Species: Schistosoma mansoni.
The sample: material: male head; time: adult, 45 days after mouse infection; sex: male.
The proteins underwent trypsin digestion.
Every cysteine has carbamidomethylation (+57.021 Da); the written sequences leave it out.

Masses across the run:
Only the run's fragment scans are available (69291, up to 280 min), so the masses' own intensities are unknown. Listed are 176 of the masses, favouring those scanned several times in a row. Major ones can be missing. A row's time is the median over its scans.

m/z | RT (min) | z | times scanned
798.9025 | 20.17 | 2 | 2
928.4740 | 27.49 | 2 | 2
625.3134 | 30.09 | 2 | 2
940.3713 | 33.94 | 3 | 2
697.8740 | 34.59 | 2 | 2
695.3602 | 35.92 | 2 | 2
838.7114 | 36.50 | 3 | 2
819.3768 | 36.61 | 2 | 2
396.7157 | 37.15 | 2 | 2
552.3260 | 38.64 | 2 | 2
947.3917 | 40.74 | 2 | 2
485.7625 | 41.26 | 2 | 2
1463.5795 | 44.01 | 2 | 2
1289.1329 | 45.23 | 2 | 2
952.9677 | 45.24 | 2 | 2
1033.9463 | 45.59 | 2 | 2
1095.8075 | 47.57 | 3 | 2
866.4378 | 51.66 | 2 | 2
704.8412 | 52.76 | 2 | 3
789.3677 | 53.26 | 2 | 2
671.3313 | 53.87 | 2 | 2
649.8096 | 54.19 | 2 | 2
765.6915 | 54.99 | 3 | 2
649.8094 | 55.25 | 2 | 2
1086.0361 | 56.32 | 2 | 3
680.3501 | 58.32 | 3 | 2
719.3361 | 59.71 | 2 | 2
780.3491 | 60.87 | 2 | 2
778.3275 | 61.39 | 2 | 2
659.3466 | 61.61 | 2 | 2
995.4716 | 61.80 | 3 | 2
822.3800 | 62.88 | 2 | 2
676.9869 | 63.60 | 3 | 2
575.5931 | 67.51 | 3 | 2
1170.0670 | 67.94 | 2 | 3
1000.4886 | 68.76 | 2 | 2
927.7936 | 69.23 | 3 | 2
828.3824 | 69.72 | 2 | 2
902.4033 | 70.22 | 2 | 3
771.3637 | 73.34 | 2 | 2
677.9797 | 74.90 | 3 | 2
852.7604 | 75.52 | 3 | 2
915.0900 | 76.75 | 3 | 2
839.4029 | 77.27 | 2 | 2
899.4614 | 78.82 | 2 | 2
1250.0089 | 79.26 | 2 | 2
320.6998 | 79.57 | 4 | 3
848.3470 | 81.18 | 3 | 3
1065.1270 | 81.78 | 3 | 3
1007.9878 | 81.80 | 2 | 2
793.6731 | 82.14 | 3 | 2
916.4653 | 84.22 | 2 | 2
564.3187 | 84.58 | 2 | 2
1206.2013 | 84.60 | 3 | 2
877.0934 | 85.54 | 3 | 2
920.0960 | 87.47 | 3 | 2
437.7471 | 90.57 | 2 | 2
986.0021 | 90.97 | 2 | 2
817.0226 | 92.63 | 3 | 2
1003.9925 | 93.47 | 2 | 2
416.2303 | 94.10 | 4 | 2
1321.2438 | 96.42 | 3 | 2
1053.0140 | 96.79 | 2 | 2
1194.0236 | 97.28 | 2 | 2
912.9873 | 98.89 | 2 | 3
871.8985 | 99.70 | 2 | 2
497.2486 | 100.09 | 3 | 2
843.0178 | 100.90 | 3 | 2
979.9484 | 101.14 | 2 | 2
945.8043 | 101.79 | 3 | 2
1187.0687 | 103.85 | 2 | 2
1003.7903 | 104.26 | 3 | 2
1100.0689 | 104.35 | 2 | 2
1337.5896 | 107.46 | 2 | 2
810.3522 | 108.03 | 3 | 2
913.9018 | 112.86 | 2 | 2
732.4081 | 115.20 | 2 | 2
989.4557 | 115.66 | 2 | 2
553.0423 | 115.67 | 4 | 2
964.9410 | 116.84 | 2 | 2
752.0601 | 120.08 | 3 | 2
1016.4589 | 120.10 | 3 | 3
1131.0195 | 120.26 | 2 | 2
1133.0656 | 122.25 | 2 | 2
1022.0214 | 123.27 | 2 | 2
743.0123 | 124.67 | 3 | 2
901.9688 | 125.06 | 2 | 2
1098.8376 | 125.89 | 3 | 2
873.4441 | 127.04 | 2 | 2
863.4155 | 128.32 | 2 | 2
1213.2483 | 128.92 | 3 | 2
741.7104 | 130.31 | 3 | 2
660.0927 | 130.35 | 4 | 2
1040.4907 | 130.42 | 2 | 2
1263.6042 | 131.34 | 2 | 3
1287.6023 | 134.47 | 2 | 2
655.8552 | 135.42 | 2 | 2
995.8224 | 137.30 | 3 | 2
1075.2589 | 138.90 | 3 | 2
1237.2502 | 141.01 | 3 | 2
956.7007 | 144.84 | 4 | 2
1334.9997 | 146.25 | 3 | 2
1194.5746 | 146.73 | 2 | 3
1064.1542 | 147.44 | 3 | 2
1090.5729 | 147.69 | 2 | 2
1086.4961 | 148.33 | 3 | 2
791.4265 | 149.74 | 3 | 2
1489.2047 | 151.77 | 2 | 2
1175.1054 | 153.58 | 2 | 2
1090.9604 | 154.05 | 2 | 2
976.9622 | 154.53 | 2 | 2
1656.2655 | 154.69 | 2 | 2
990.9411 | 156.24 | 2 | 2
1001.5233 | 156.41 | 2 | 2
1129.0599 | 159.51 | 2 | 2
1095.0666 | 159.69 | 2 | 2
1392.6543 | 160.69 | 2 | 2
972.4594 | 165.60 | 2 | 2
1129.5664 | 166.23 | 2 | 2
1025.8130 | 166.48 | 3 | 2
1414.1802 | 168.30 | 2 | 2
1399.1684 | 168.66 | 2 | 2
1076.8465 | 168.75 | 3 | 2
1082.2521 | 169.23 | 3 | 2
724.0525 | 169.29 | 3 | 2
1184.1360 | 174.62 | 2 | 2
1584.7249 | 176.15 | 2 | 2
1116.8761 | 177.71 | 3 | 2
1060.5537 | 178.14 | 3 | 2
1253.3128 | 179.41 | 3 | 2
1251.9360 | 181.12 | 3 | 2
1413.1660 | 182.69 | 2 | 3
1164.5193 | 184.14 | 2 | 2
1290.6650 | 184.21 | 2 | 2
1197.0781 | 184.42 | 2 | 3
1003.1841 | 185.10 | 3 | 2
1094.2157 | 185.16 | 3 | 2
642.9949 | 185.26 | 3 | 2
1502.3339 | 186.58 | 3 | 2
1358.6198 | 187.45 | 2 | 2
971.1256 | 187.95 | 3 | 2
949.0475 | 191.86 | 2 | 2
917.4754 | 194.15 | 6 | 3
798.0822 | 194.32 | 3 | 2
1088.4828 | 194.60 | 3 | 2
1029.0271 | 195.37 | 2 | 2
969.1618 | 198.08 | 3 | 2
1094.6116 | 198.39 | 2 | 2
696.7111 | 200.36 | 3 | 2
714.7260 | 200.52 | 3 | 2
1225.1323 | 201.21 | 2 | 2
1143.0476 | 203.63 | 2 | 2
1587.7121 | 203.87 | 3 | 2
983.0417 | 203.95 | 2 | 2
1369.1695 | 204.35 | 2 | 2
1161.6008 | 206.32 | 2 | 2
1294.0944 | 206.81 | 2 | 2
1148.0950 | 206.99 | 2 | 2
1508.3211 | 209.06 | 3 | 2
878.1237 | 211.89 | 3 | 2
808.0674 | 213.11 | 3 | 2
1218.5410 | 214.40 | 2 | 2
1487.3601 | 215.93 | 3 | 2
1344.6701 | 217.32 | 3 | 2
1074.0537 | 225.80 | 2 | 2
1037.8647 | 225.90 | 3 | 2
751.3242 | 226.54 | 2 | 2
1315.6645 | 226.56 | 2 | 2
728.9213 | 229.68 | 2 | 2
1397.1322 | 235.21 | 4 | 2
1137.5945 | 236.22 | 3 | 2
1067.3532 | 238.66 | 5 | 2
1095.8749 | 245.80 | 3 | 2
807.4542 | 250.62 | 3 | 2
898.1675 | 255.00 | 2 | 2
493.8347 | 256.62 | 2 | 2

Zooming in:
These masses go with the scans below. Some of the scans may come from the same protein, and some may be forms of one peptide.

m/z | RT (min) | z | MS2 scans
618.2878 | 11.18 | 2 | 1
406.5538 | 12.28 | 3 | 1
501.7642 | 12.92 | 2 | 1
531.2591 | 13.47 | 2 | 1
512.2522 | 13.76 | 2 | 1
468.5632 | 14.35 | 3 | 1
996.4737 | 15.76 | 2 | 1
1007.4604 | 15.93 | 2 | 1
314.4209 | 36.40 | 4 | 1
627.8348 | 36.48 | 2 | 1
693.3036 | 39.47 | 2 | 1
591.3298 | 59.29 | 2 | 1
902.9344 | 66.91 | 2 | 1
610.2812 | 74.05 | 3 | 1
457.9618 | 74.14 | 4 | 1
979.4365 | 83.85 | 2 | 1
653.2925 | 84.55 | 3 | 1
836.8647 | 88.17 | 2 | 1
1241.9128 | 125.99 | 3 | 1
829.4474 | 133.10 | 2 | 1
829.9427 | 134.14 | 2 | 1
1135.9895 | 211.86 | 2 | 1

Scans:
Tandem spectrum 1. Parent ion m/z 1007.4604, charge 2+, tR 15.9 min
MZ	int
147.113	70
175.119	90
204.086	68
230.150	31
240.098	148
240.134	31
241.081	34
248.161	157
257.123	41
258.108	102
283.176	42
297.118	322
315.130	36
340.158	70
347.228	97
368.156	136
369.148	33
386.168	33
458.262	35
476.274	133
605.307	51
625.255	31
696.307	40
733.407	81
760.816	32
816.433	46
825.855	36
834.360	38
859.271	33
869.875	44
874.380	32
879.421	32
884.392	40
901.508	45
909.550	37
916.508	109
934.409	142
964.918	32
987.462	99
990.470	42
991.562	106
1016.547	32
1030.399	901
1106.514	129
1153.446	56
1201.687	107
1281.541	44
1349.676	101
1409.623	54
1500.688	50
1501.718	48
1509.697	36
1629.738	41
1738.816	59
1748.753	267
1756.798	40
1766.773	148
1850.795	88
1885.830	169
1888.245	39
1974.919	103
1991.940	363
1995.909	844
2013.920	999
Fragment matches: 147.113 is y1+ +K, 248.161 is y2+ +T, 347.228 is y3+ +V, 476.274 is y4+ +E, 605.307 is y5+ +E, 733.407 is y6+ +K, 1349.676 is y11+, 1500.688 is y12+ +E(+21.98), 1756.798 is y15+ +GAQ, 258.108 is b2+ +EQ, 315.130 is b3+ +G, 386.168 is b4+ +A, 1153.446 is b10+, 1281.541 is b11+ +K, 1409.623 is b12+ +K, 834.360 is b14++ +EE, 1766.773 is b15+ +V, 934.409 is b16++ +T, 230.150 is y2-H2O+, 458.262 is y4-H2O+, 1738.816 is y15-H2O+, 240.098 is b2-H2O+, 241.081 is b2-NH3+, 297.118 is b3-H2O+, 368.156 is b4-H2O+, 369.148 is b4-NH3+, 696.307 is b12-H2O++, 760.816 is b13-H2O++, 825.855 is b14-NH3++, 1748.753 is b15-H2O+, 1850.795 is b16-NH3+, 2013.920 is prec+, 257.123 is QGA internal
Interpretation: EQGAQETEEEKKEEVTK with a sodium ion in place of a proton (+21.982 Da); the site is not settled
Probability: 0.90
Source protein: Troponin t, invertebrate, putative (A0A5K4EZE2)

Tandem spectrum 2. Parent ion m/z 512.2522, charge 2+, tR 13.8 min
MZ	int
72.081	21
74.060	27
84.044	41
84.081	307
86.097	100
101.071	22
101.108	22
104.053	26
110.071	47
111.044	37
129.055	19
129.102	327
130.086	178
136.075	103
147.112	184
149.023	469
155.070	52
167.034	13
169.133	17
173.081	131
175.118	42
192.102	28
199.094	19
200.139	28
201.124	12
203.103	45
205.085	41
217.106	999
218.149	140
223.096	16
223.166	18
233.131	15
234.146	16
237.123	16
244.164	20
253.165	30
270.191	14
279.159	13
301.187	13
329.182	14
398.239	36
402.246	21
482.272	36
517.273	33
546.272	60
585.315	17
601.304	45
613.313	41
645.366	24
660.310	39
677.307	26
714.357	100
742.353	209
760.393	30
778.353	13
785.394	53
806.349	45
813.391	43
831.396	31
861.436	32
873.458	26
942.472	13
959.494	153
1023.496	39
Fragment matches: 147.112 is y1+ +K, 218.149 is y2+ +A, 270.191 is b2+ +IR, 546.272 is b4+ +M(+15.99)E, 677.307 is b5+ +M, 806.349 is b6+ +E, 129.102 is y1-H2O+, 130.086 is y1-NH3+, 200.139 is y2-H2O+, 201.124 is y2-NH3+, 329.182 is y3-H2O+, 253.165 is b2-NH3+, 482.272 is b4-CH4SO+, 613.313 is b5-CH4SO+, 742.353 is b6-CH4SO+, 813.391 is b7-CH4SO+, 778.353 is a6+, 1023.496 is prec+, 84.044 is imm(E-H2O), 84.081 is imm(K-NH3), 86.097 is imm(L/I), 101.108 is imm(K), 104.053 is imm(M)
Interpretation: IRM(+15.99)EMEAK
Probability: 0.98
Source protein: Troponin t, invertebrate, putative (A0A5K4EZE2)

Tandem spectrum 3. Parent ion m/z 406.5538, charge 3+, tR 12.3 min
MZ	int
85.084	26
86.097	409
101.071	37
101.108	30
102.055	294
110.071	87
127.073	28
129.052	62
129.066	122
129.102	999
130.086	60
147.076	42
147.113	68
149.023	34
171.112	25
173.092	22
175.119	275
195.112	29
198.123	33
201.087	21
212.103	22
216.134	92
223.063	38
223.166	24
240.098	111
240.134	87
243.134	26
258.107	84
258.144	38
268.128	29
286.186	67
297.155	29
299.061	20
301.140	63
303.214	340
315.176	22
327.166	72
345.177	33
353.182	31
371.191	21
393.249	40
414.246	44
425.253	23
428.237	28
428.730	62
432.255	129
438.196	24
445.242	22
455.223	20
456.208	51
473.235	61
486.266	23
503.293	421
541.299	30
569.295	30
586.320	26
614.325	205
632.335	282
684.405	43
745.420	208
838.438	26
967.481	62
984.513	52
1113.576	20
Fragment matches: 175.119 is y1+ +R, 303.214 is y2+ +K, 432.255 is y3+ +E, 503.293 is y4+ +A, 632.335 is y5+ +E, 745.420 is y6+ +L, 216.134 is b2+ +SK, 345.177 is b3+ +E, 173.092 is b3++, 473.235 is b4+ +Q, 586.320 is b5+ +L, 286.186 is y2-NH3+, 414.246 is y3-H2O+, 486.266 is y4-NH3+, 614.325 is y5-H2O+, 428.237 is y7-H2O++, 428.730 is y7-NH3++, 984.513 is y8-H2O+, 198.123 is b2-H2O+, 327.166 is b3-H2O+, 455.223 is b4-H2O+, 456.208 is b4-NH3+, 569.295 is b5-NH3+, 445.242 is a4+, 201.087 is EA internal, 240.098 is EQ-H2O internal, 240.134 is KE-H2O internal, 243.134 is LE internal, 258.107 is EQ internal, 258.144 is KE internal, 353.182 is EQL-H2O internal, 371.191 is EQL internal, 86.097 is imm(L/I), 101.071 is imm(Q), 101.108 is imm(K), 102.055 is imm(E)
Interpretation: SKEQLEAEKR
Probability: 0.98
Source protein: Troponin t, invertebrate, putative (A0A5K4EZE2)

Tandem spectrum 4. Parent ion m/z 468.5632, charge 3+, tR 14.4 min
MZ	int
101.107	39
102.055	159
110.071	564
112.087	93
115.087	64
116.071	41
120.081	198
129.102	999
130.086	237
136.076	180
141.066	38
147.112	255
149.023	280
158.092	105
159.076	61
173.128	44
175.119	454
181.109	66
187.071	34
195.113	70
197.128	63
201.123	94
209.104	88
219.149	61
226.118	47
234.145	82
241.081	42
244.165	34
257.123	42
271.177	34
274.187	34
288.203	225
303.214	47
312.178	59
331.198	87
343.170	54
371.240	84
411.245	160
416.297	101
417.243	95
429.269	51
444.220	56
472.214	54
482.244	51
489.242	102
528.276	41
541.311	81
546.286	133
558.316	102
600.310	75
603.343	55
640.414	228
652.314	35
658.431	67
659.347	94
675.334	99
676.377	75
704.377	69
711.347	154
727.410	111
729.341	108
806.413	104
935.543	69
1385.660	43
Fragment matches: 175.119 is y1+ +R, 288.203 is y2+ +I, 417.243 is y3+ +E, 546.286 is y4+ +E, 675.334 is y5+ +E, 187.071 is b2+ +GE, 343.170 is b3+ +R, 472.214 is b4+ +E, 600.310 is b5+ +K, 729.341 is b6+ +E, 158.092 is y1-NH3+, 271.177 is y2-NH3+, 528.276 is y4-H2O+, 711.347 is b6-H2O+, 159.076 is a2+, 444.220 is a4+, 101.107 is imm(K), 102.055 is imm(E), 112.087 is imm(R-NH3)
Interpretation: GEREKEEEEIR
Probability: 0.99
Source protein: Troponin t, invertebrate, putative (A0A5K4EZE2)

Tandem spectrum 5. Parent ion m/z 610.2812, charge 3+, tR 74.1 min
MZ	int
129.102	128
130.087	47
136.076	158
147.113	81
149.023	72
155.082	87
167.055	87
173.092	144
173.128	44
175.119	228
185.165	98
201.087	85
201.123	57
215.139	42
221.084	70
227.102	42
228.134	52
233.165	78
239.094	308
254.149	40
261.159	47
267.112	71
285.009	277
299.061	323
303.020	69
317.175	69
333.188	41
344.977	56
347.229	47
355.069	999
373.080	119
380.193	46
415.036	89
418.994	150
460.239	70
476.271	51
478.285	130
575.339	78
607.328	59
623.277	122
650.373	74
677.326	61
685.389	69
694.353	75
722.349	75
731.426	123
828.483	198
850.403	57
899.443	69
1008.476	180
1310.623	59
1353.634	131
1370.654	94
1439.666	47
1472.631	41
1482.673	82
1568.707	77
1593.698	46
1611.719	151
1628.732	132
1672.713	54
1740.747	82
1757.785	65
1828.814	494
Fragment matches: 175.119 is y1+ +R, 478.285 is y3+ +FR, 607.328 is y4+ +E, 899.443 is y6+ +YE, 1370.654 is y9+ +WRE, 1628.732 is y11+ +EE, 1757.785 is y12+ +E, 201.087 is b2+ +AE, 1353.634 is y9-NH3+, 677.326 is y9-NH3++, 1482.673 is y10-NH3+, 1611.719 is y11-NH3+, 1740.747 is y12-NH3+, 173.092 is a2+, 1828.814 is prec+, 136.076 is imm(Y)
Interpretation: AEEEWREYEEFRR
Probability: 0.99
Source protein: Troponin t, invertebrate, putative (A0A5K4EZE2)

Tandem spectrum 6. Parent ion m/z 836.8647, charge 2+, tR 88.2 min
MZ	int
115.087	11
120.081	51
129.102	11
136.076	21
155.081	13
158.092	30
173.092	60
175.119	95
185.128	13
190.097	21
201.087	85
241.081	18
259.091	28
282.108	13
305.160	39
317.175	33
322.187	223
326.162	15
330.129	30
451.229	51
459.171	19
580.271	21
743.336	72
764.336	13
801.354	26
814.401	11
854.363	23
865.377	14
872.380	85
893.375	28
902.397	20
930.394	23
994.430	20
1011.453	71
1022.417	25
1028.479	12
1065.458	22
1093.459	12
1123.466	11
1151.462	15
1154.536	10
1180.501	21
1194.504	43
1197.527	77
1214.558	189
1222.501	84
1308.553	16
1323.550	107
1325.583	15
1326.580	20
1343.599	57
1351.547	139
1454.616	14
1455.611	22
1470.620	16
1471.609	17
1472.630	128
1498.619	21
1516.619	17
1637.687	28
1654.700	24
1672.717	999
Relative to scan 5, the neutral mass is about 156.11 Da lighter. The peaks in common include that scan's b2+ and y1+. Moved by the same mass: that scan's y3+ to 322.187 (y2+ here), y4+ to 451.229 (y3+ here), y6+ to 743.336 (y5+ here), y9+ to 1214.558 (y8+ here), y11+ to 1472.630 (y10+ here).
Fragment matches: 175.119 is y1+ +R, 322.187 is y2+ +F, 451.229 is y3+ +E, 580.271 is y4+ +E, 743.336 is y5+ +Y, 872.380 is y6+ +E, 1028.479 is y7+ +R, 1214.558 is y8+ +W, 1343.599 is y9+ +E, 1472.630 is y10+ +E, 201.087 is b2+ +AE, 330.129 is b3+ +E, 459.171 is b4+ +E, 801.354 is b6+ +WR, 930.394 is b7+ +E, 1093.459 is b8+ +Y, 1222.501 is b9+ +E, 1351.547 is b10+ +E, 1498.619 is b11+ +F, 158.092 is y1-NH3+, 305.160 is y2-NH3+, 854.363 is y6-H2O+, 1011.453 is y7-NH3+, 1197.527 is y8-NH3+, 1325.583 is y9-H2O+, 1326.580 is y9-NH3+, 1455.611 is y10-NH3+, 173.092 is a2+, 902.397 is a7+, 1065.458 is a8+, 1194.504 is a9+, 1323.550 is a10+, 1470.620 is a11+, 1672.717 is prec+, 241.081 is EE-H2O internal, 259.091 is EE internal, 120.081 is imm(F), 136.076 is imm(Y)
Interpretation: AEEEWREYEEFR
Probability: 0.99
Source protein: Troponin t, invertebrate, putative (A0A5K4EZE2)

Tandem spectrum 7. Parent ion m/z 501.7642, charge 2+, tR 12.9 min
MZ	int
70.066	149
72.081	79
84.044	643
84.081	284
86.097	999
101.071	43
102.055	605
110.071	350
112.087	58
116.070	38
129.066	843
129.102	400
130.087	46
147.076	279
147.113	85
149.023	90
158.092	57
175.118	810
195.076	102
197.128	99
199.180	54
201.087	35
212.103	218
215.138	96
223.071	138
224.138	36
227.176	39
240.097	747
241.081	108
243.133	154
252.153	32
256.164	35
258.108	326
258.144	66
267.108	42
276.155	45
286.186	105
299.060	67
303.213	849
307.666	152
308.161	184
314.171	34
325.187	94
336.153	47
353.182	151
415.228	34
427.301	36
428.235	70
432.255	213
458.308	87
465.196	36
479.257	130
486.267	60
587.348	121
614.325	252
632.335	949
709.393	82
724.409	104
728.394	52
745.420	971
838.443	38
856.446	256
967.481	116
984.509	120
Against scan 3, this peptide measures about 215.13 Da lighter. Recurring here: that scan's y1+, y2+, y3+, y5+ and y6+. Shifted by that mass: scan 3's b4+ to 258.108 (b2+ here).
Fragment matches: 175.118 is y1+ +R, 303.213 is y2+ +K, 432.255 is y3+ +E, 252.153 is y4++ +A, 632.335 is y5+ +E, 745.420 is y6+ +L, 258.108 is b2+ +EQ, 158.092 is y1-NH3+, 286.186 is y2-NH3+, 415.228 is y3-NH3+, 486.267 is y4-NH3+, 614.325 is y5-H2O+, 307.666 is y5-H2O++, 308.161 is y5-NH3++, 728.394 is y6-NH3+, 856.446 is y7-NH3+, 428.235 is y7-H2O++, 240.097 is b2-H2O+, 241.081 is b2-NH3+, 353.182 is b3-H2O+, 102.055 is a1+, 201.087 is EA internal, 215.138 is LE-CO internal, 243.133 is LE internal, 258.144 is EK internal, 314.171 is LEA internal, 84.044 is imm(E-H2O), 84.081 is imm(K-NH3), 86.097 is imm(L/I), 101.071 is imm(Q), 112.087 is imm(R-NH3)
Interpretation: EQLEAEKR
Probability: 0.99
Source protein: Troponin t, invertebrate, putative (A0A5K4EZE2)

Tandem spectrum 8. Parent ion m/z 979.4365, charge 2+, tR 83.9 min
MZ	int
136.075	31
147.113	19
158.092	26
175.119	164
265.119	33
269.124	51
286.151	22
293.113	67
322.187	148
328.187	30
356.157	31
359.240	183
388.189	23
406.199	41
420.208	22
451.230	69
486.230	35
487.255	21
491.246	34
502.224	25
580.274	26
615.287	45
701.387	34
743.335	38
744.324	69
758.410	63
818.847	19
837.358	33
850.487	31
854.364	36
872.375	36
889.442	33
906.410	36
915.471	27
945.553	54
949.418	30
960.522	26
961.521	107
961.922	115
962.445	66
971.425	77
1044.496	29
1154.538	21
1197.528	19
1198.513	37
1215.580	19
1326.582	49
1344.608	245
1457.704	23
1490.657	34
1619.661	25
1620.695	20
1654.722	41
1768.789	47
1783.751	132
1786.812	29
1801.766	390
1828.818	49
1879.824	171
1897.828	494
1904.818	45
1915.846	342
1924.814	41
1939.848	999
Relative to scan 6, the neutral mass is about 285.14 Da heavier. Shared peaks include that scan's y1+, y2+, y3+, y4+, y5+ and y6+. Moved by the same mass: scan 6's b2+ to 486.230 (b4+ here), b11+ to 1783.751 (b13+ here).
Fragment matches: 175.119 is y1+ +R, 322.187 is y2+ +F, 451.230 is y3+ +E, 580.274 is y4+ +E, 743.335 is y5+ +Y, 872.375 is y6+ +E, 1828.818 is y13+, 286.151 is b2+ +ER, 486.230 is b4+ +AE, 818.847 is b12++, 1783.751 is b13+ +F, 158.092 is y1-NH3+, 854.364 is y6-H2O+, 1326.582 is y9-NH3+, 1654.722 is y12-H2O+, 906.410 is y13-NH3++, 269.124 is b2-NH3+, 1197.528 is b9-H2O+, 1198.513 is b9-NH3+, 1619.661 is b12-NH3+, 136.075 is imm(Y)
Interpretation: ERAEEEWREYEEFR
Probability: 0.99
Source protein: Troponin t, invertebrate, putative (A0A5K4EZE2)

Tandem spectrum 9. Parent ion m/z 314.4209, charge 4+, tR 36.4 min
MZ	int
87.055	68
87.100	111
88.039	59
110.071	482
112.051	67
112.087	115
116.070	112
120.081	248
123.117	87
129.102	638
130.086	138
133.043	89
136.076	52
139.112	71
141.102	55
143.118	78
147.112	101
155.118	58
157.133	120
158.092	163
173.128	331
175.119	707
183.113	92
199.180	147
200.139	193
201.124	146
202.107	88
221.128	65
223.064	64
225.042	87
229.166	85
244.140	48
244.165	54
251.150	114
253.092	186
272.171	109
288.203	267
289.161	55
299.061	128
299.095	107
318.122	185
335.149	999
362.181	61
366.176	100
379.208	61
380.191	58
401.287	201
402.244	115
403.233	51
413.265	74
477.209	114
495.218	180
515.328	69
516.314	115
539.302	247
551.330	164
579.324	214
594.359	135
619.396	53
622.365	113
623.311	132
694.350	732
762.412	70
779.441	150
Fragment matches: 175.119 is y1+ +R, 335.149 is y2+ +C, 200.139 is b2+ +AK, 579.324 is b5+ +ELH, 694.350 is b6+ +D, 158.092 is y1-NH3+, 318.122 is y2-NH3+, 183.113 is b2-NH3+, 551.330 is a5+, 362.181 is ELH-H2O internal, 366.176 is LHD internal, 380.191 is ELH internal, 495.218 is ELHD internal, 88.039 is imm(D), 110.071 is imm(H), 112.087 is imm(R-NH3), 133.043 is imm(C(cam))
Interpretation: AKELHDLICR
Probability: 0.98
Source protein: Troponin t, invertebrate, putative (A0A5K4EZE2)

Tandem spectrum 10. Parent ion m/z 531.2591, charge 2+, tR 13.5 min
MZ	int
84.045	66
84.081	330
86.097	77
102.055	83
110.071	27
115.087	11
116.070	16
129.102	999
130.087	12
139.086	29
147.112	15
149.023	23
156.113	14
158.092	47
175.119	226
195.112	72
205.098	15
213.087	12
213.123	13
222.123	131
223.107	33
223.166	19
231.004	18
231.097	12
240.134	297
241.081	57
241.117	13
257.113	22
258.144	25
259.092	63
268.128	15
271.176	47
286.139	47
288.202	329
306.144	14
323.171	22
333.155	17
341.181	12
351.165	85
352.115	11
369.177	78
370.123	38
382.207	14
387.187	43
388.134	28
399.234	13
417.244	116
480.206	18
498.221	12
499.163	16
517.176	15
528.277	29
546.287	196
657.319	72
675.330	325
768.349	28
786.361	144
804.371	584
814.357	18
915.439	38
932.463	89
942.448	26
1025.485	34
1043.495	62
Relative to scan 4, the neutral mass is about 342.16 Da lighter. The peaks in common include that scan's y1+, y2+, y3+, y4+ and y5+. Moved by the same mass: scan 4's b5+ to 258.144 (b2+ here), b6+ to 387.187 (b3+ here).
Fragment matches: 175.119 is y1+ +R, 288.202 is y2+ +I, 417.244 is y3+ +E, 546.287 is y4+ +E, 675.330 is y5+ +E, 804.371 is y6+ +E, 932.463 is y7+ +K, 258.144 is b2+ +EK, 387.187 is b3+ +E, 158.092 is y1-NH3+, 271.176 is y2-NH3+, 399.234 is y3-H2O+, 528.277 is y4-H2O+, 657.319 is y5-H2O+, 786.361 is y6-H2O+, 915.439 is y7-NH3+, 240.134 is b2-H2O+, 241.117 is b2-NH3+, 369.177 is b3-H2O+, 498.221 is b4-H2O+, 102.055 is a1+, 231.097 is EE-CO internal, 241.081 is EE-H2O internal, 259.092 is EE internal, 370.123 is EEE-H2O internal, 388.134 is EEE internal, 517.176 is EEEE internal, 84.045 is imm(E-H2O), 84.081 is imm(K-NH3), 86.097 is imm(L/I)
Interpretation: EKEEEEIR
Probability: 0.99
Source protein: Troponin t, invertebrate, putative (A0A5K4EZE2)

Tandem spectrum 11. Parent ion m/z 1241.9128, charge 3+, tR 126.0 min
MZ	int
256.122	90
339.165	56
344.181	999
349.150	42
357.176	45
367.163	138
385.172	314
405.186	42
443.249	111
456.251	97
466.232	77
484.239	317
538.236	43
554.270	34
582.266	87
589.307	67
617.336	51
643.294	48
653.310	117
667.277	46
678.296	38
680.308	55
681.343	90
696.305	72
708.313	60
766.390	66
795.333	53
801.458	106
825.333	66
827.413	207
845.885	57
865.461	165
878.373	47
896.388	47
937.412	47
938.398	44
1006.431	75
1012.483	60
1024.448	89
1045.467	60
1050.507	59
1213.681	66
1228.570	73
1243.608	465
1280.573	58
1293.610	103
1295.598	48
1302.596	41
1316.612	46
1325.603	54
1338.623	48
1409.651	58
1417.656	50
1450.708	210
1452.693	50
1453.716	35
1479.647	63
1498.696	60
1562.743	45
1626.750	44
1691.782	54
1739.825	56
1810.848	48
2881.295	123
Fragment matches: 344.181 is y3+ +PVE, 443.249 is y4+ +V, 827.413 is y8+, 653.310 is b6+, 766.390 is b7+ +L, 865.461 is b8+ +V, 1012.483 is b9+ +M(+15.99), 1228.570 is b11+ +TD, 589.307 is b6-CH4SO+, 801.458 is b8-CH4SO+, 1293.610 is b12-CH4SO+, 1325.603 is b27-H2O++, 385.172 is PGTE internal, 484.239 is PGTEV internal, 582.266 is PSHM(+15.99)L internal, 681.343 is PSHM(+15.99)LV internal
Interpretation: IAPSHM(+15.99)LVM(+15.99)TDEGFQIAGAAEGGGHSAASAPGTEVPVE
Probability: 0.60
Source protein: Troponin t, invertebrate, putative (A0A5K4EZE2), if the peptide is right

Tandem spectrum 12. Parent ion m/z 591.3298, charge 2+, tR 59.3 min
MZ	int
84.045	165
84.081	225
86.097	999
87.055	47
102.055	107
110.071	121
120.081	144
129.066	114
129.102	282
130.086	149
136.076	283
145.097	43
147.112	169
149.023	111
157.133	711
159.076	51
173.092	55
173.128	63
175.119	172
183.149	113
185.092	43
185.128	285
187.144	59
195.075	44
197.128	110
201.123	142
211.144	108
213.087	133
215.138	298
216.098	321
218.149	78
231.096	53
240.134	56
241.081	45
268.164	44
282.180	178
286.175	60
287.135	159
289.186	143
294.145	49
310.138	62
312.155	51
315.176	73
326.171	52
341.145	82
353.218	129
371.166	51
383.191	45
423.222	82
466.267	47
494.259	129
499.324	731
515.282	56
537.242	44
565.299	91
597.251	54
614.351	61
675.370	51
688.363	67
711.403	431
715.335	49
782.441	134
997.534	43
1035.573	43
Fragment matches: 147.112 is y1+ +K, 218.149 is y2+ +A, 289.186 is y3+ +A, 499.324 is y5+ +PL, 614.351 is y6+ +D, 711.403 is y7+ +P, 782.441 is y8+ +A, 997.534 is y10+ +TN, 185.128 is b2+ +AI, 286.175 is b3+ +T, 129.102 is y1-H2O+, 130.086 is y1-NH3+, 201.123 is y2-NH3+, 268.164 is b3-H2O+, 383.191 is b4-NH3+, 157.133 is a2+, 183.149 is PL-CO internal, 185.092 is PD-CO internal, 187.144 is IT-CO internal, 197.128 is IT-H2O internal, 211.144 is PL internal, 213.087 is PD internal, 215.138 is IT internal, 216.098 is TN internal, 282.180 is PLA internal, 287.135 is TNA internal, 310.138 is PDP internal, 326.171 is DPL internal, 353.218 is PLAA internal, 423.222 is PDPL internal, 494.259 is PDPLA internal, 565.299 is PDPLAA internal, 84.081 is imm(K-NH3), 86.097 is imm(L/I), 87.055 is imm(N)
Interpretation: AITNAPDPLAAK
Probability: 0.99
Source protein: Troponin t, invertebrate, putative (A0A5K4EZE2)

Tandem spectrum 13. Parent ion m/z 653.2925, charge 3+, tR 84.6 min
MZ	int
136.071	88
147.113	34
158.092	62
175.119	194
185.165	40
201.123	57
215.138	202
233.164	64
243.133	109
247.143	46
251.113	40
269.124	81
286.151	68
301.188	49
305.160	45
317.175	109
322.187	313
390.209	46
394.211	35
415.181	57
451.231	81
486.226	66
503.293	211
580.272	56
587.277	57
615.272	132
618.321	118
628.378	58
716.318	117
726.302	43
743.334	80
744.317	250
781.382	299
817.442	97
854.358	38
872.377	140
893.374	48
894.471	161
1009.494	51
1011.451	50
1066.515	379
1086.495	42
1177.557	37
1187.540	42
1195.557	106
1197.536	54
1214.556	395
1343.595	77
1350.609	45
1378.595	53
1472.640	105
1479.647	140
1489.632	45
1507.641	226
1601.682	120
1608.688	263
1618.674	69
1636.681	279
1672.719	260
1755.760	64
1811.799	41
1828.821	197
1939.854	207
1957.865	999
Same neutral mass as scan 8, in a different charge state. The peaks in common include that scan's b4+, y1+, y2+, y3+, y4+, y5+, y6+ and y13+.
Fragment matches: 175.119 is y1+ +R, 322.187 is y2+ +F, 451.231 is y3+ +E, 580.272 is y4+ +E, 743.334 is y5+ +Y, 872.377 is y6+ +E, 1214.556 is y8+ +WR, 1343.595 is y9+ +E, 1472.640 is y10+ +E, 1601.682 is y11+ +E, 1672.719 is y12+ +A, 1828.821 is y13+ +R, 286.151 is b2+ +ER, 486.226 is b4+ +AE, 615.272 is b5+ +E, 744.317 is b6+ +E, 1086.495 is b8+ +WR, 1378.595 is b10+ +EY, 1507.641 is b11+ +E, 1636.681 is b12+ +E, 158.092 is y1-NH3+, 305.160 is y2-NH3+, 854.358 is y6-H2O+, 1011.451 is y7-NH3+, 1811.799 is y13-NH3+, 269.124 is b2-NH3+, 726.302 is b6-H2O+, 1197.536 is b9-H2O+, 1489.632 is b11-H2O+, 1618.674 is b12-H2O+, 587.277 is a5+, 716.318 is a6+, 1350.609 is a10+, 1479.647 is a11+, 1608.688 is a12+, 1957.865 is prec+
Interpretation: ERAEEEWREYEEFR
Probability: 0.99
Source protein: Troponin t, invertebrate, putative (A0A5K4EZE2)

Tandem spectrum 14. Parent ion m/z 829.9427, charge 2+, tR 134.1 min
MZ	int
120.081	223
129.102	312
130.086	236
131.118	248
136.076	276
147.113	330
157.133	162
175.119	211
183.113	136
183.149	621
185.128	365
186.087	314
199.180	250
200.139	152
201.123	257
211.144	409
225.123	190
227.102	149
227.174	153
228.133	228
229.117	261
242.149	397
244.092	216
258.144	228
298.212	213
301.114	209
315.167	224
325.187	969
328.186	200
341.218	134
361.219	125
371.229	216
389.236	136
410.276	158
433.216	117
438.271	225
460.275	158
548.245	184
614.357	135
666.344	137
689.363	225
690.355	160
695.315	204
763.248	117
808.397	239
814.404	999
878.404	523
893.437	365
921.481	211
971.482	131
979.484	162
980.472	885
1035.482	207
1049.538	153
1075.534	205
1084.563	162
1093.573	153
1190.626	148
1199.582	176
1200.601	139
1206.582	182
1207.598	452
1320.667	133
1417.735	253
Fragment matches: 147.113 is y1+ +K, 389.236 is y3+ +Q(+0.98)L, 893.437 is y8+, 980.472 is y9+ +S, 1093.573 is y10+ +I, 1207.598 is y11+ +N, 1320.667 is y12+ +L, 1417.735 is y13+ +P, 242.149 is b2+ +IQ, 1084.563 is b10+, 129.102 is y1-H2O+, 130.086 is y1-NH3+, 371.229 is y3-H2O+, 1075.534 is y10-H2O+, 225.123 is b2-NH3+, 258.144 is ISG internal, 301.114 is NAD internal, 315.167 is NIS internal, 325.187 is PLN internal, 341.218 is LNI internal, 438.271 is PLNI internal, 120.081 is imm(F)
Interpretation: IQPLNISGFNADQ(+0.98)LK
Probability: 0.75
Other contenders: IQPLNISGFN(+0.98)ADQLK, 0.20
Source protein: Troponin t, invertebrate, putative (A0A5K4EZE2)

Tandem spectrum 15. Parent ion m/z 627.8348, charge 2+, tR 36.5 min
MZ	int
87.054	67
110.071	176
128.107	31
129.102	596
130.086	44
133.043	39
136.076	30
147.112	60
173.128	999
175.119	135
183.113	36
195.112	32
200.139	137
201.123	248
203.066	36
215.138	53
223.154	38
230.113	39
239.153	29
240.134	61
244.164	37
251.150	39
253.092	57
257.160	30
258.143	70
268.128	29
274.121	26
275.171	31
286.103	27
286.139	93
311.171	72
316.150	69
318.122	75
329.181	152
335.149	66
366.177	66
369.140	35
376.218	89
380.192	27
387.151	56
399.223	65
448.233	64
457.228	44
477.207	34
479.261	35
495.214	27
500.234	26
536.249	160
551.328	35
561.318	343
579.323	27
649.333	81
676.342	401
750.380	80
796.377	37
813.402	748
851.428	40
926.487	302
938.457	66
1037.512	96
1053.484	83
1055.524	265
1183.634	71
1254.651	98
Same neutral mass as scan 9, at another charge and at about the same time. Shared peaks include scan 9's b2+, b5+, y1+ and y2+.
Fragment matches: 175.119 is y1+ +R, 335.149 is y2+ +C, 448.233 is y3+ +I, 561.318 is y4+ +L, 676.342 is y5+ +D, 813.402 is y6+ +H, 926.487 is y7+ +L, 1055.524 is y8+ +E, 1183.634 is y9+ +K, 200.139 is b2+ +AK, 329.181 is b3+ +E, 579.323 is b5+ +LH, 318.122 is y2-NH3+, 796.377 is y6-NH3+, 1037.512 is y8-H2O+, 183.113 is b2-NH3+, 311.171 is b3-H2O+, 551.328 is a5+, 223.154 is LH-CO internal, 240.134 is KE-H2O internal, 251.150 is LH internal, 253.092 is HD internal, 258.143 is KE internal, 274.121 is IC internal, 366.177 is LHD internal, 380.192 is ELH internal, 479.261 is LHDL internal, 110.071 is imm(H), 133.043 is imm(C(cam))
Interpretation: AKELHDLICR
Probability: 0.99
Source protein: Troponin t, invertebrate, putative (A0A5K4EZE2)
Likely interfering peptide: SLDSTTLCTQK (2+), giving 147.112 is y1+, 201.123 is b2+, 275.171 is y2+, 316.150 is b3+, 376.218 is y3+, 536.249 is y4+, 649.333 is y5+, 750.380 is y6+, 851.428 is y7+, 938.457 is y8+, 1053.484 is y9+

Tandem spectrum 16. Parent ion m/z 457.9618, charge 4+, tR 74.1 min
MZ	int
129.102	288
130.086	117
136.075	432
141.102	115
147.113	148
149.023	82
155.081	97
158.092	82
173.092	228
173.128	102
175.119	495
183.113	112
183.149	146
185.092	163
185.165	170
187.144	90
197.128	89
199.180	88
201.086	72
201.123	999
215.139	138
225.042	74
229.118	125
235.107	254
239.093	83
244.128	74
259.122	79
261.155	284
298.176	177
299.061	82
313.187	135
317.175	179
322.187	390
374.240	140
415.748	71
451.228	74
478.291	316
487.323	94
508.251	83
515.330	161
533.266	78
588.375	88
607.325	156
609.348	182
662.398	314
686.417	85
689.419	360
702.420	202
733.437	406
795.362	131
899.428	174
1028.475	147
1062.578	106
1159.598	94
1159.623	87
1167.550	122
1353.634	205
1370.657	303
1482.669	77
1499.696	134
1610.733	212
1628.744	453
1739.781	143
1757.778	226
The same neutral mass as scan 5, in a different charge state and at about the same time. The peaks in common include scan 5's b2+, y1+, y3+, y4+, y6+, y9+, y11+ and y12+.
Fragment matches: 175.119 is y1+ +R, 478.291 is y3+ +FR, 607.325 is y4+ +E, 899.428 is y6+ +YE, 1028.475 is y7+ +E, 1370.657 is y9+ +WR, 1499.696 is y10+ +E, 1628.744 is y11+ +E, 1757.778 is y12+ +E, 201.086 is b2+ +AE, 158.092 is y1-NH3+, 1167.550 is y8-NH3+, 1353.634 is y9-NH3+, 1482.669 is y10-NH3+, 1610.733 is y11-H2O+, 1739.781 is y12-H2O+, 173.092 is a2+, 136.075 is imm(Y)
Interpretation: AEEEWREYEEFRR
Probability: 0.99
Source protein: Troponin t, invertebrate, putative (A0A5K4EZE2)

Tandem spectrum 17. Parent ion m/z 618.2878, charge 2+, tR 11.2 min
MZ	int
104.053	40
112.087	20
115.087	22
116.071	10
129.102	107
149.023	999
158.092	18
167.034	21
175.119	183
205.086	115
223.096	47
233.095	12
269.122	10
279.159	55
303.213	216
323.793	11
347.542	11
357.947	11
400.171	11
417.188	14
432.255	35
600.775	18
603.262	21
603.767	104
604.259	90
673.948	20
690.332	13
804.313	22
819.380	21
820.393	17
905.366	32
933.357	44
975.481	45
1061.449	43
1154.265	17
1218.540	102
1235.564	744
Fragment matches: 175.119 is y1+ +R, 303.213 is y2+ +K, 432.255 is y3+ +E, 690.332 is y5+ +EE, 819.380 is y6+ +E, 975.481 is y7+ +R, 417.188 is b3+ +MER, 804.313 is b6+ +EEE, 933.357 is b7+ +E, 1061.449 is b8+ +K, 158.092 is y1-NH3+, 233.095 is a2+, 905.366 is a7+, 1235.564 is prec+, 104.053 is imm(M), 112.087 is imm(R-NH3)
Interpretation: MEREEEEKR
Probability: 0.99
Source protein: Troponin t, invertebrate, putative (A0A5K4EZE2)

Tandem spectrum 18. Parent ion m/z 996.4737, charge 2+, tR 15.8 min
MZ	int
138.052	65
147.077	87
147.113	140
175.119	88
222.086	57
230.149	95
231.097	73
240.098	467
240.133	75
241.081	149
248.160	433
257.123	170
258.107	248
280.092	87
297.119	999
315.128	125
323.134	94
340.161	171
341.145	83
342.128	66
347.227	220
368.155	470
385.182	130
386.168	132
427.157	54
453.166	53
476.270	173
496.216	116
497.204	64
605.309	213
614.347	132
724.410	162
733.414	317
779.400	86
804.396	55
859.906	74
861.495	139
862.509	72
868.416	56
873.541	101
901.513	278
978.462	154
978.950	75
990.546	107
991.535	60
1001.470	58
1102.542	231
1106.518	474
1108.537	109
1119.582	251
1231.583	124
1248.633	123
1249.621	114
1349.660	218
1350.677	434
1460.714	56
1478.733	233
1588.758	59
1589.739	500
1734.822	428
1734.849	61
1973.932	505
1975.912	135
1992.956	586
Against scan 1, this peptide measures about 21.97 Da lighter. Recurring here: scan 1's b4+, y1+, y2+, y3+, y4+, y5+, y6+ and y11+. Shifted by that mass: scan 1's y12+ to 1478.733, y15+ to 1734.849.
Fragment matches: 147.113 is y1+ +K, 248.160 is y2+ +T, 347.227 is y3+ +V, 476.270 is y4+ +E, 605.309 is y5+ +E, 733.414 is y6+ +K, 861.495 is y7+ +K, 990.546 is y8+ +E, 1119.582 is y9+ +E, 1248.633 is y10+ +E, 1349.660 is y11+ +T, 1478.733 is y12+ +E, 1734.849 is y15+ +GAQ, 258.107 is b2+ +EQ, 315.128 is b3+ +G, 386.168 is b4+ +A, 230.149 is y2-H2O+, 1102.542 is y9-NH3+, 1231.583 is y10-NH3+, 1460.714 is y12-H2O+, 1588.758 is y13-H2O+, 1589.739 is y13-NH3+, 240.098 is b2-H2O+, 241.081 is b2-NH3+, 297.119 is b3-H2O+, 368.155 is b4-H2O+, 496.216 is b5-H2O+, 497.204 is b5-NH3+, 231.097 is ET internal, 257.123 is QGA internal, 385.182 is QGAQ internal
Interpretation: EQGAQETEEEKKEEVTK
Probability: 0.99
Source protein: Troponin t, invertebrate, putative (A0A5K4EZE2)

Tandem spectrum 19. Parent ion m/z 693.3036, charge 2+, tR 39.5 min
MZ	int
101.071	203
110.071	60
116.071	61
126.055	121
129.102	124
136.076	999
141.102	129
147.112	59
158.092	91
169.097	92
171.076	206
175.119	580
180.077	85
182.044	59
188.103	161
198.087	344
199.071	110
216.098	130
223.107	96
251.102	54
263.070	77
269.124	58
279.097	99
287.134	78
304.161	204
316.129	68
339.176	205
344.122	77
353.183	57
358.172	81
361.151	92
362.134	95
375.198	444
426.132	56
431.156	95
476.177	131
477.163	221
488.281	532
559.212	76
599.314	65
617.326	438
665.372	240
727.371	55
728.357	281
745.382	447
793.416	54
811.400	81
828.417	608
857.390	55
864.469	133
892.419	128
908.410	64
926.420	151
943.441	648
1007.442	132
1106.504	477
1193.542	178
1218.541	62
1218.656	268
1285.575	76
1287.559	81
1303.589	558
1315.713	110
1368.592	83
Fragment matches: 175.119 is y1+ +R, 304.161 is y2+ +E, 375.198 is y3+ +A, 488.281 is y4+ +L, 617.326 is y5+ +E, 745.382 is y6+ +Q, 892.419 is y7+ +M(+15.99), 1007.442 is y8+ +D, 216.098 is b2+ +QS, 158.092 is y1-NH3+, 287.134 is y2-NH3+, 358.172 is y3-NH3+, 599.314 is y5-H2O+, 727.371 is y6-H2O+, 728.357 is y6-NH3+, 828.417 is y7-CH4SO+, 943.441 is y8-CH4SO+, 1106.504 is y9-CH4SO+, 1193.542 is y10-CH4SO+, 198.087 is b2-H2O+, 199.071 is b2-NH3+, 361.151 is b3-H2O+, 362.134 is b3-NH3+, 476.177 is b4-H2O+, 477.163 is b4-NH3+, 101.071 is a1+, 188.103 is a2+, 223.107 is SY-CO internal, 251.102 is SY internal, 263.070 is DM(+15.99) internal, 279.097 is YD internal, 426.132 is YDM(+15.99) internal, 136.076 is imm(Y)
Interpretation: QSYDM(+15.99)QELAER
Probability: 0.99
Source protein: Troponin t, invertebrate, putative (A0A5K4EZE2)

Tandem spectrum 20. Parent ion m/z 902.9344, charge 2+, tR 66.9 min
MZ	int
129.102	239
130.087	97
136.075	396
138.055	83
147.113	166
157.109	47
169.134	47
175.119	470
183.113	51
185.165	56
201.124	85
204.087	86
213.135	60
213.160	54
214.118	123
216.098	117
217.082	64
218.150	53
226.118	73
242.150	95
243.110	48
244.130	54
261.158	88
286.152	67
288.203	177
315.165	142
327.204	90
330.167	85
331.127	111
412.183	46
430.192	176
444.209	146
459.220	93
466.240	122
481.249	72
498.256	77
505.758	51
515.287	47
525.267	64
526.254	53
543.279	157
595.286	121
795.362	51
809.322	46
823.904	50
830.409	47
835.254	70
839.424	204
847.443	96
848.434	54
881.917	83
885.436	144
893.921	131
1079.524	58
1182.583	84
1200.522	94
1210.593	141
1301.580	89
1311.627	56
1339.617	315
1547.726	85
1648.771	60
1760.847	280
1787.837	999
Fragment matches: 175.119 is y1+ +R, 466.240 is y3+ +YQ, 595.286 is y4+ +E, 795.362 is y6+ +AE, 1200.522 is y10+, 1301.580 is y11+ +T, 1547.726 is y13+ +VF, 1648.771 is y14+ +T, 847.443 is b8+, 505.758 is b9++ +Y, 1210.593 is b11+ +AE, 1339.617 is b12+ +E, 157.109 is y1-H2O+, 286.152 is y2-NH3+, 830.409 is b8-NH3+, 1311.627 is a12+, 893.921 is prec-H2O++, 243.110 is GAN internal, 136.075 is imm(Y)
Interpretation: RTVFTGANYAEEYQR
Probability: 0.99
Source protein: Troponin t, invertebrate, putative (A0A5K4EZE2)

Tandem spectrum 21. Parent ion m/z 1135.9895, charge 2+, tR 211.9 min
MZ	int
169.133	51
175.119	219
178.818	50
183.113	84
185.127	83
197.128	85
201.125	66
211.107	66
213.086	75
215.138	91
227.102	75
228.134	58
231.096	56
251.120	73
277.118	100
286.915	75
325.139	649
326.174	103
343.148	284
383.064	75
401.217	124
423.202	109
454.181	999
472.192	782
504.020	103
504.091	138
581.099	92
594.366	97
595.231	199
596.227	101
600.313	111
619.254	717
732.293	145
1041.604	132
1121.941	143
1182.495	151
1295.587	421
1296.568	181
Fragment matches: no assignments
Interpretation: unassigned

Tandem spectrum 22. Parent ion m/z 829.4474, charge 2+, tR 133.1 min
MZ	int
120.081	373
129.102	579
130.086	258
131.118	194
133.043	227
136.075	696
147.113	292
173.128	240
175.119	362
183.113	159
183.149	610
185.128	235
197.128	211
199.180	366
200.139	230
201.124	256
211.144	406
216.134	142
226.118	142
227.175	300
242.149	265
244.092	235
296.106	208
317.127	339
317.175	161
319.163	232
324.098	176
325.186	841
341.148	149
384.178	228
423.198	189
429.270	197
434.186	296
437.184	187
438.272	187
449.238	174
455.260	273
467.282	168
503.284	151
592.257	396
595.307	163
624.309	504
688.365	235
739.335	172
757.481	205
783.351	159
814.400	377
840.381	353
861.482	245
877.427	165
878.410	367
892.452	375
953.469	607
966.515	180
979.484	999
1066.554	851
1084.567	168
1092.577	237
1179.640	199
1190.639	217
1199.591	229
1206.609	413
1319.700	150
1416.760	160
Fragment matches: 147.113 is y1+ +K, 503.284 is y4+ +DQL, 688.365 is y6+ +NA, 892.452 is y8+ +GF, 979.484 is y9+ +S, 1092.577 is y10+ +I, 1206.609 is y11+ +N, 1319.700 is y12+ +L, 1416.760 is y13+ +P, 242.149 is b2+ +IQ, 1084.567 is b10+, 129.102 is y1-H2O+, 130.086 is y1-NH3+, 595.307 is y11-NH3++, 1066.554 is b10-H2O+, 325.186 is PLN internal, 438.272 is PLNI internal, 120.081 is imm(F)
Interpretation: IQPLNISGFNADQLK
Probability: 0.99
Source protein: Troponin t, invertebrate, putative (A0A5K4EZE2)

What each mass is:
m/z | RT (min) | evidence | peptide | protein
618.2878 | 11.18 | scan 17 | MEREEEEKR | Troponin t, invertebrate, putative (A0A5K4EZE2)
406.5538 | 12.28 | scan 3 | SKEQLEAEKR | Troponin t, invertebrate, putative (A0A5K4EZE2)
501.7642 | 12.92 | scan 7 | EQLEAEKR | Troponin t, invertebrate, putative (A0A5K4EZE2)
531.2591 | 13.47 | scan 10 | EKEEEEIR | Troponin t, invertebrate, putative (A0A5K4EZE2)
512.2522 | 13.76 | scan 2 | IRM(+15.99)EMEAK | Troponin t, invertebrate, putative (A0A5K4EZE2)
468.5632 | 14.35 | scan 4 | GEREKEEEEIR | Troponin t, invertebrate, putative (A0A5K4EZE2)
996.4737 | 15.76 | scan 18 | EQGAQETEEEKKEEVTK | Troponin t, invertebrate, putative (A0A5K4EZE2)
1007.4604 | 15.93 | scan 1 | EQGAQETEEEKKEEVTK with a sodium ion in place of a proton (+21.982 Da) (unlocalised) | Troponin t, invertebrate, putative (A0A5K4EZE2)
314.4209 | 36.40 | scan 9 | AKELHDLICR | Troponin t, invertebrate, putative (A0A5K4EZE2)
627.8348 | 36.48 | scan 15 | AKELHDLICR | Troponin t, invertebrate, putative (A0A5K4EZE2)
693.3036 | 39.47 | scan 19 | QSYDM(+15.99)QELAER | Troponin t, invertebrate, putative (A0A5K4EZE2)
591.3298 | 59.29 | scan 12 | AITNAPDPLAAK | Troponin t, invertebrate, putative (A0A5K4EZE2)
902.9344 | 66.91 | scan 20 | RTVFTGANYAEEYQR | Troponin t, invertebrate, putative (A0A5K4EZE2)
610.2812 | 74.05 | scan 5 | AEEEWREYEEFRR | Troponin t, invertebrate, putative (A0A5K4EZE2)
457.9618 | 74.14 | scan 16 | AEEEWREYEEFRR | Troponin t, invertebrate, putative (A0A5K4EZE2)
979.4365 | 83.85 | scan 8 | ERAEEEWREYEEFR | Troponin t, invertebrate, putative (A0A5K4EZE2)
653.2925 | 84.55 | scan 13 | ERAEEEWREYEEFR | Troponin t, invertebrate, putative (A0A5K4EZE2)
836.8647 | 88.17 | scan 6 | AEEEWREYEEFR | Troponin t, invertebrate, putative (A0A5K4EZE2)
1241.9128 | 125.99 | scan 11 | IAPSHM(+15.99)LVM(+15.99)TDEGFQIAGAAEGGGHSAASAPGTEVPVE (uncertain) | Troponin t, invertebrate, putative (A0A5K4EZE2), if the peptide is right
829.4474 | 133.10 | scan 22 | IQPLNISGFNADQLK | Troponin t, invertebrate, putative (A0A5K4EZE2)
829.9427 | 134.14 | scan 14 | IQPLNISGFNADQ(+0.98)LK (site uncertain) | Troponin t, invertebrate, putative (A0A5K4EZE2)
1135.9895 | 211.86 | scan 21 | not assigned | -

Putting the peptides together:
- Scans 1, 2, 3, 4, 5, 6, 7, 8, 9, 10, 12, 13, 14, 15, 16, 17, 18, 19, 20 and 22: 15 peptides of Troponin t, invertebrate, putative (A0A5K4EZE2). These scans cover residues 30-37, 41-66, 77-85, 143-169, 176-190, 193-202, 217-227, 239-250 and 277-291 of its 329 residues. Scan 11 may belong here too.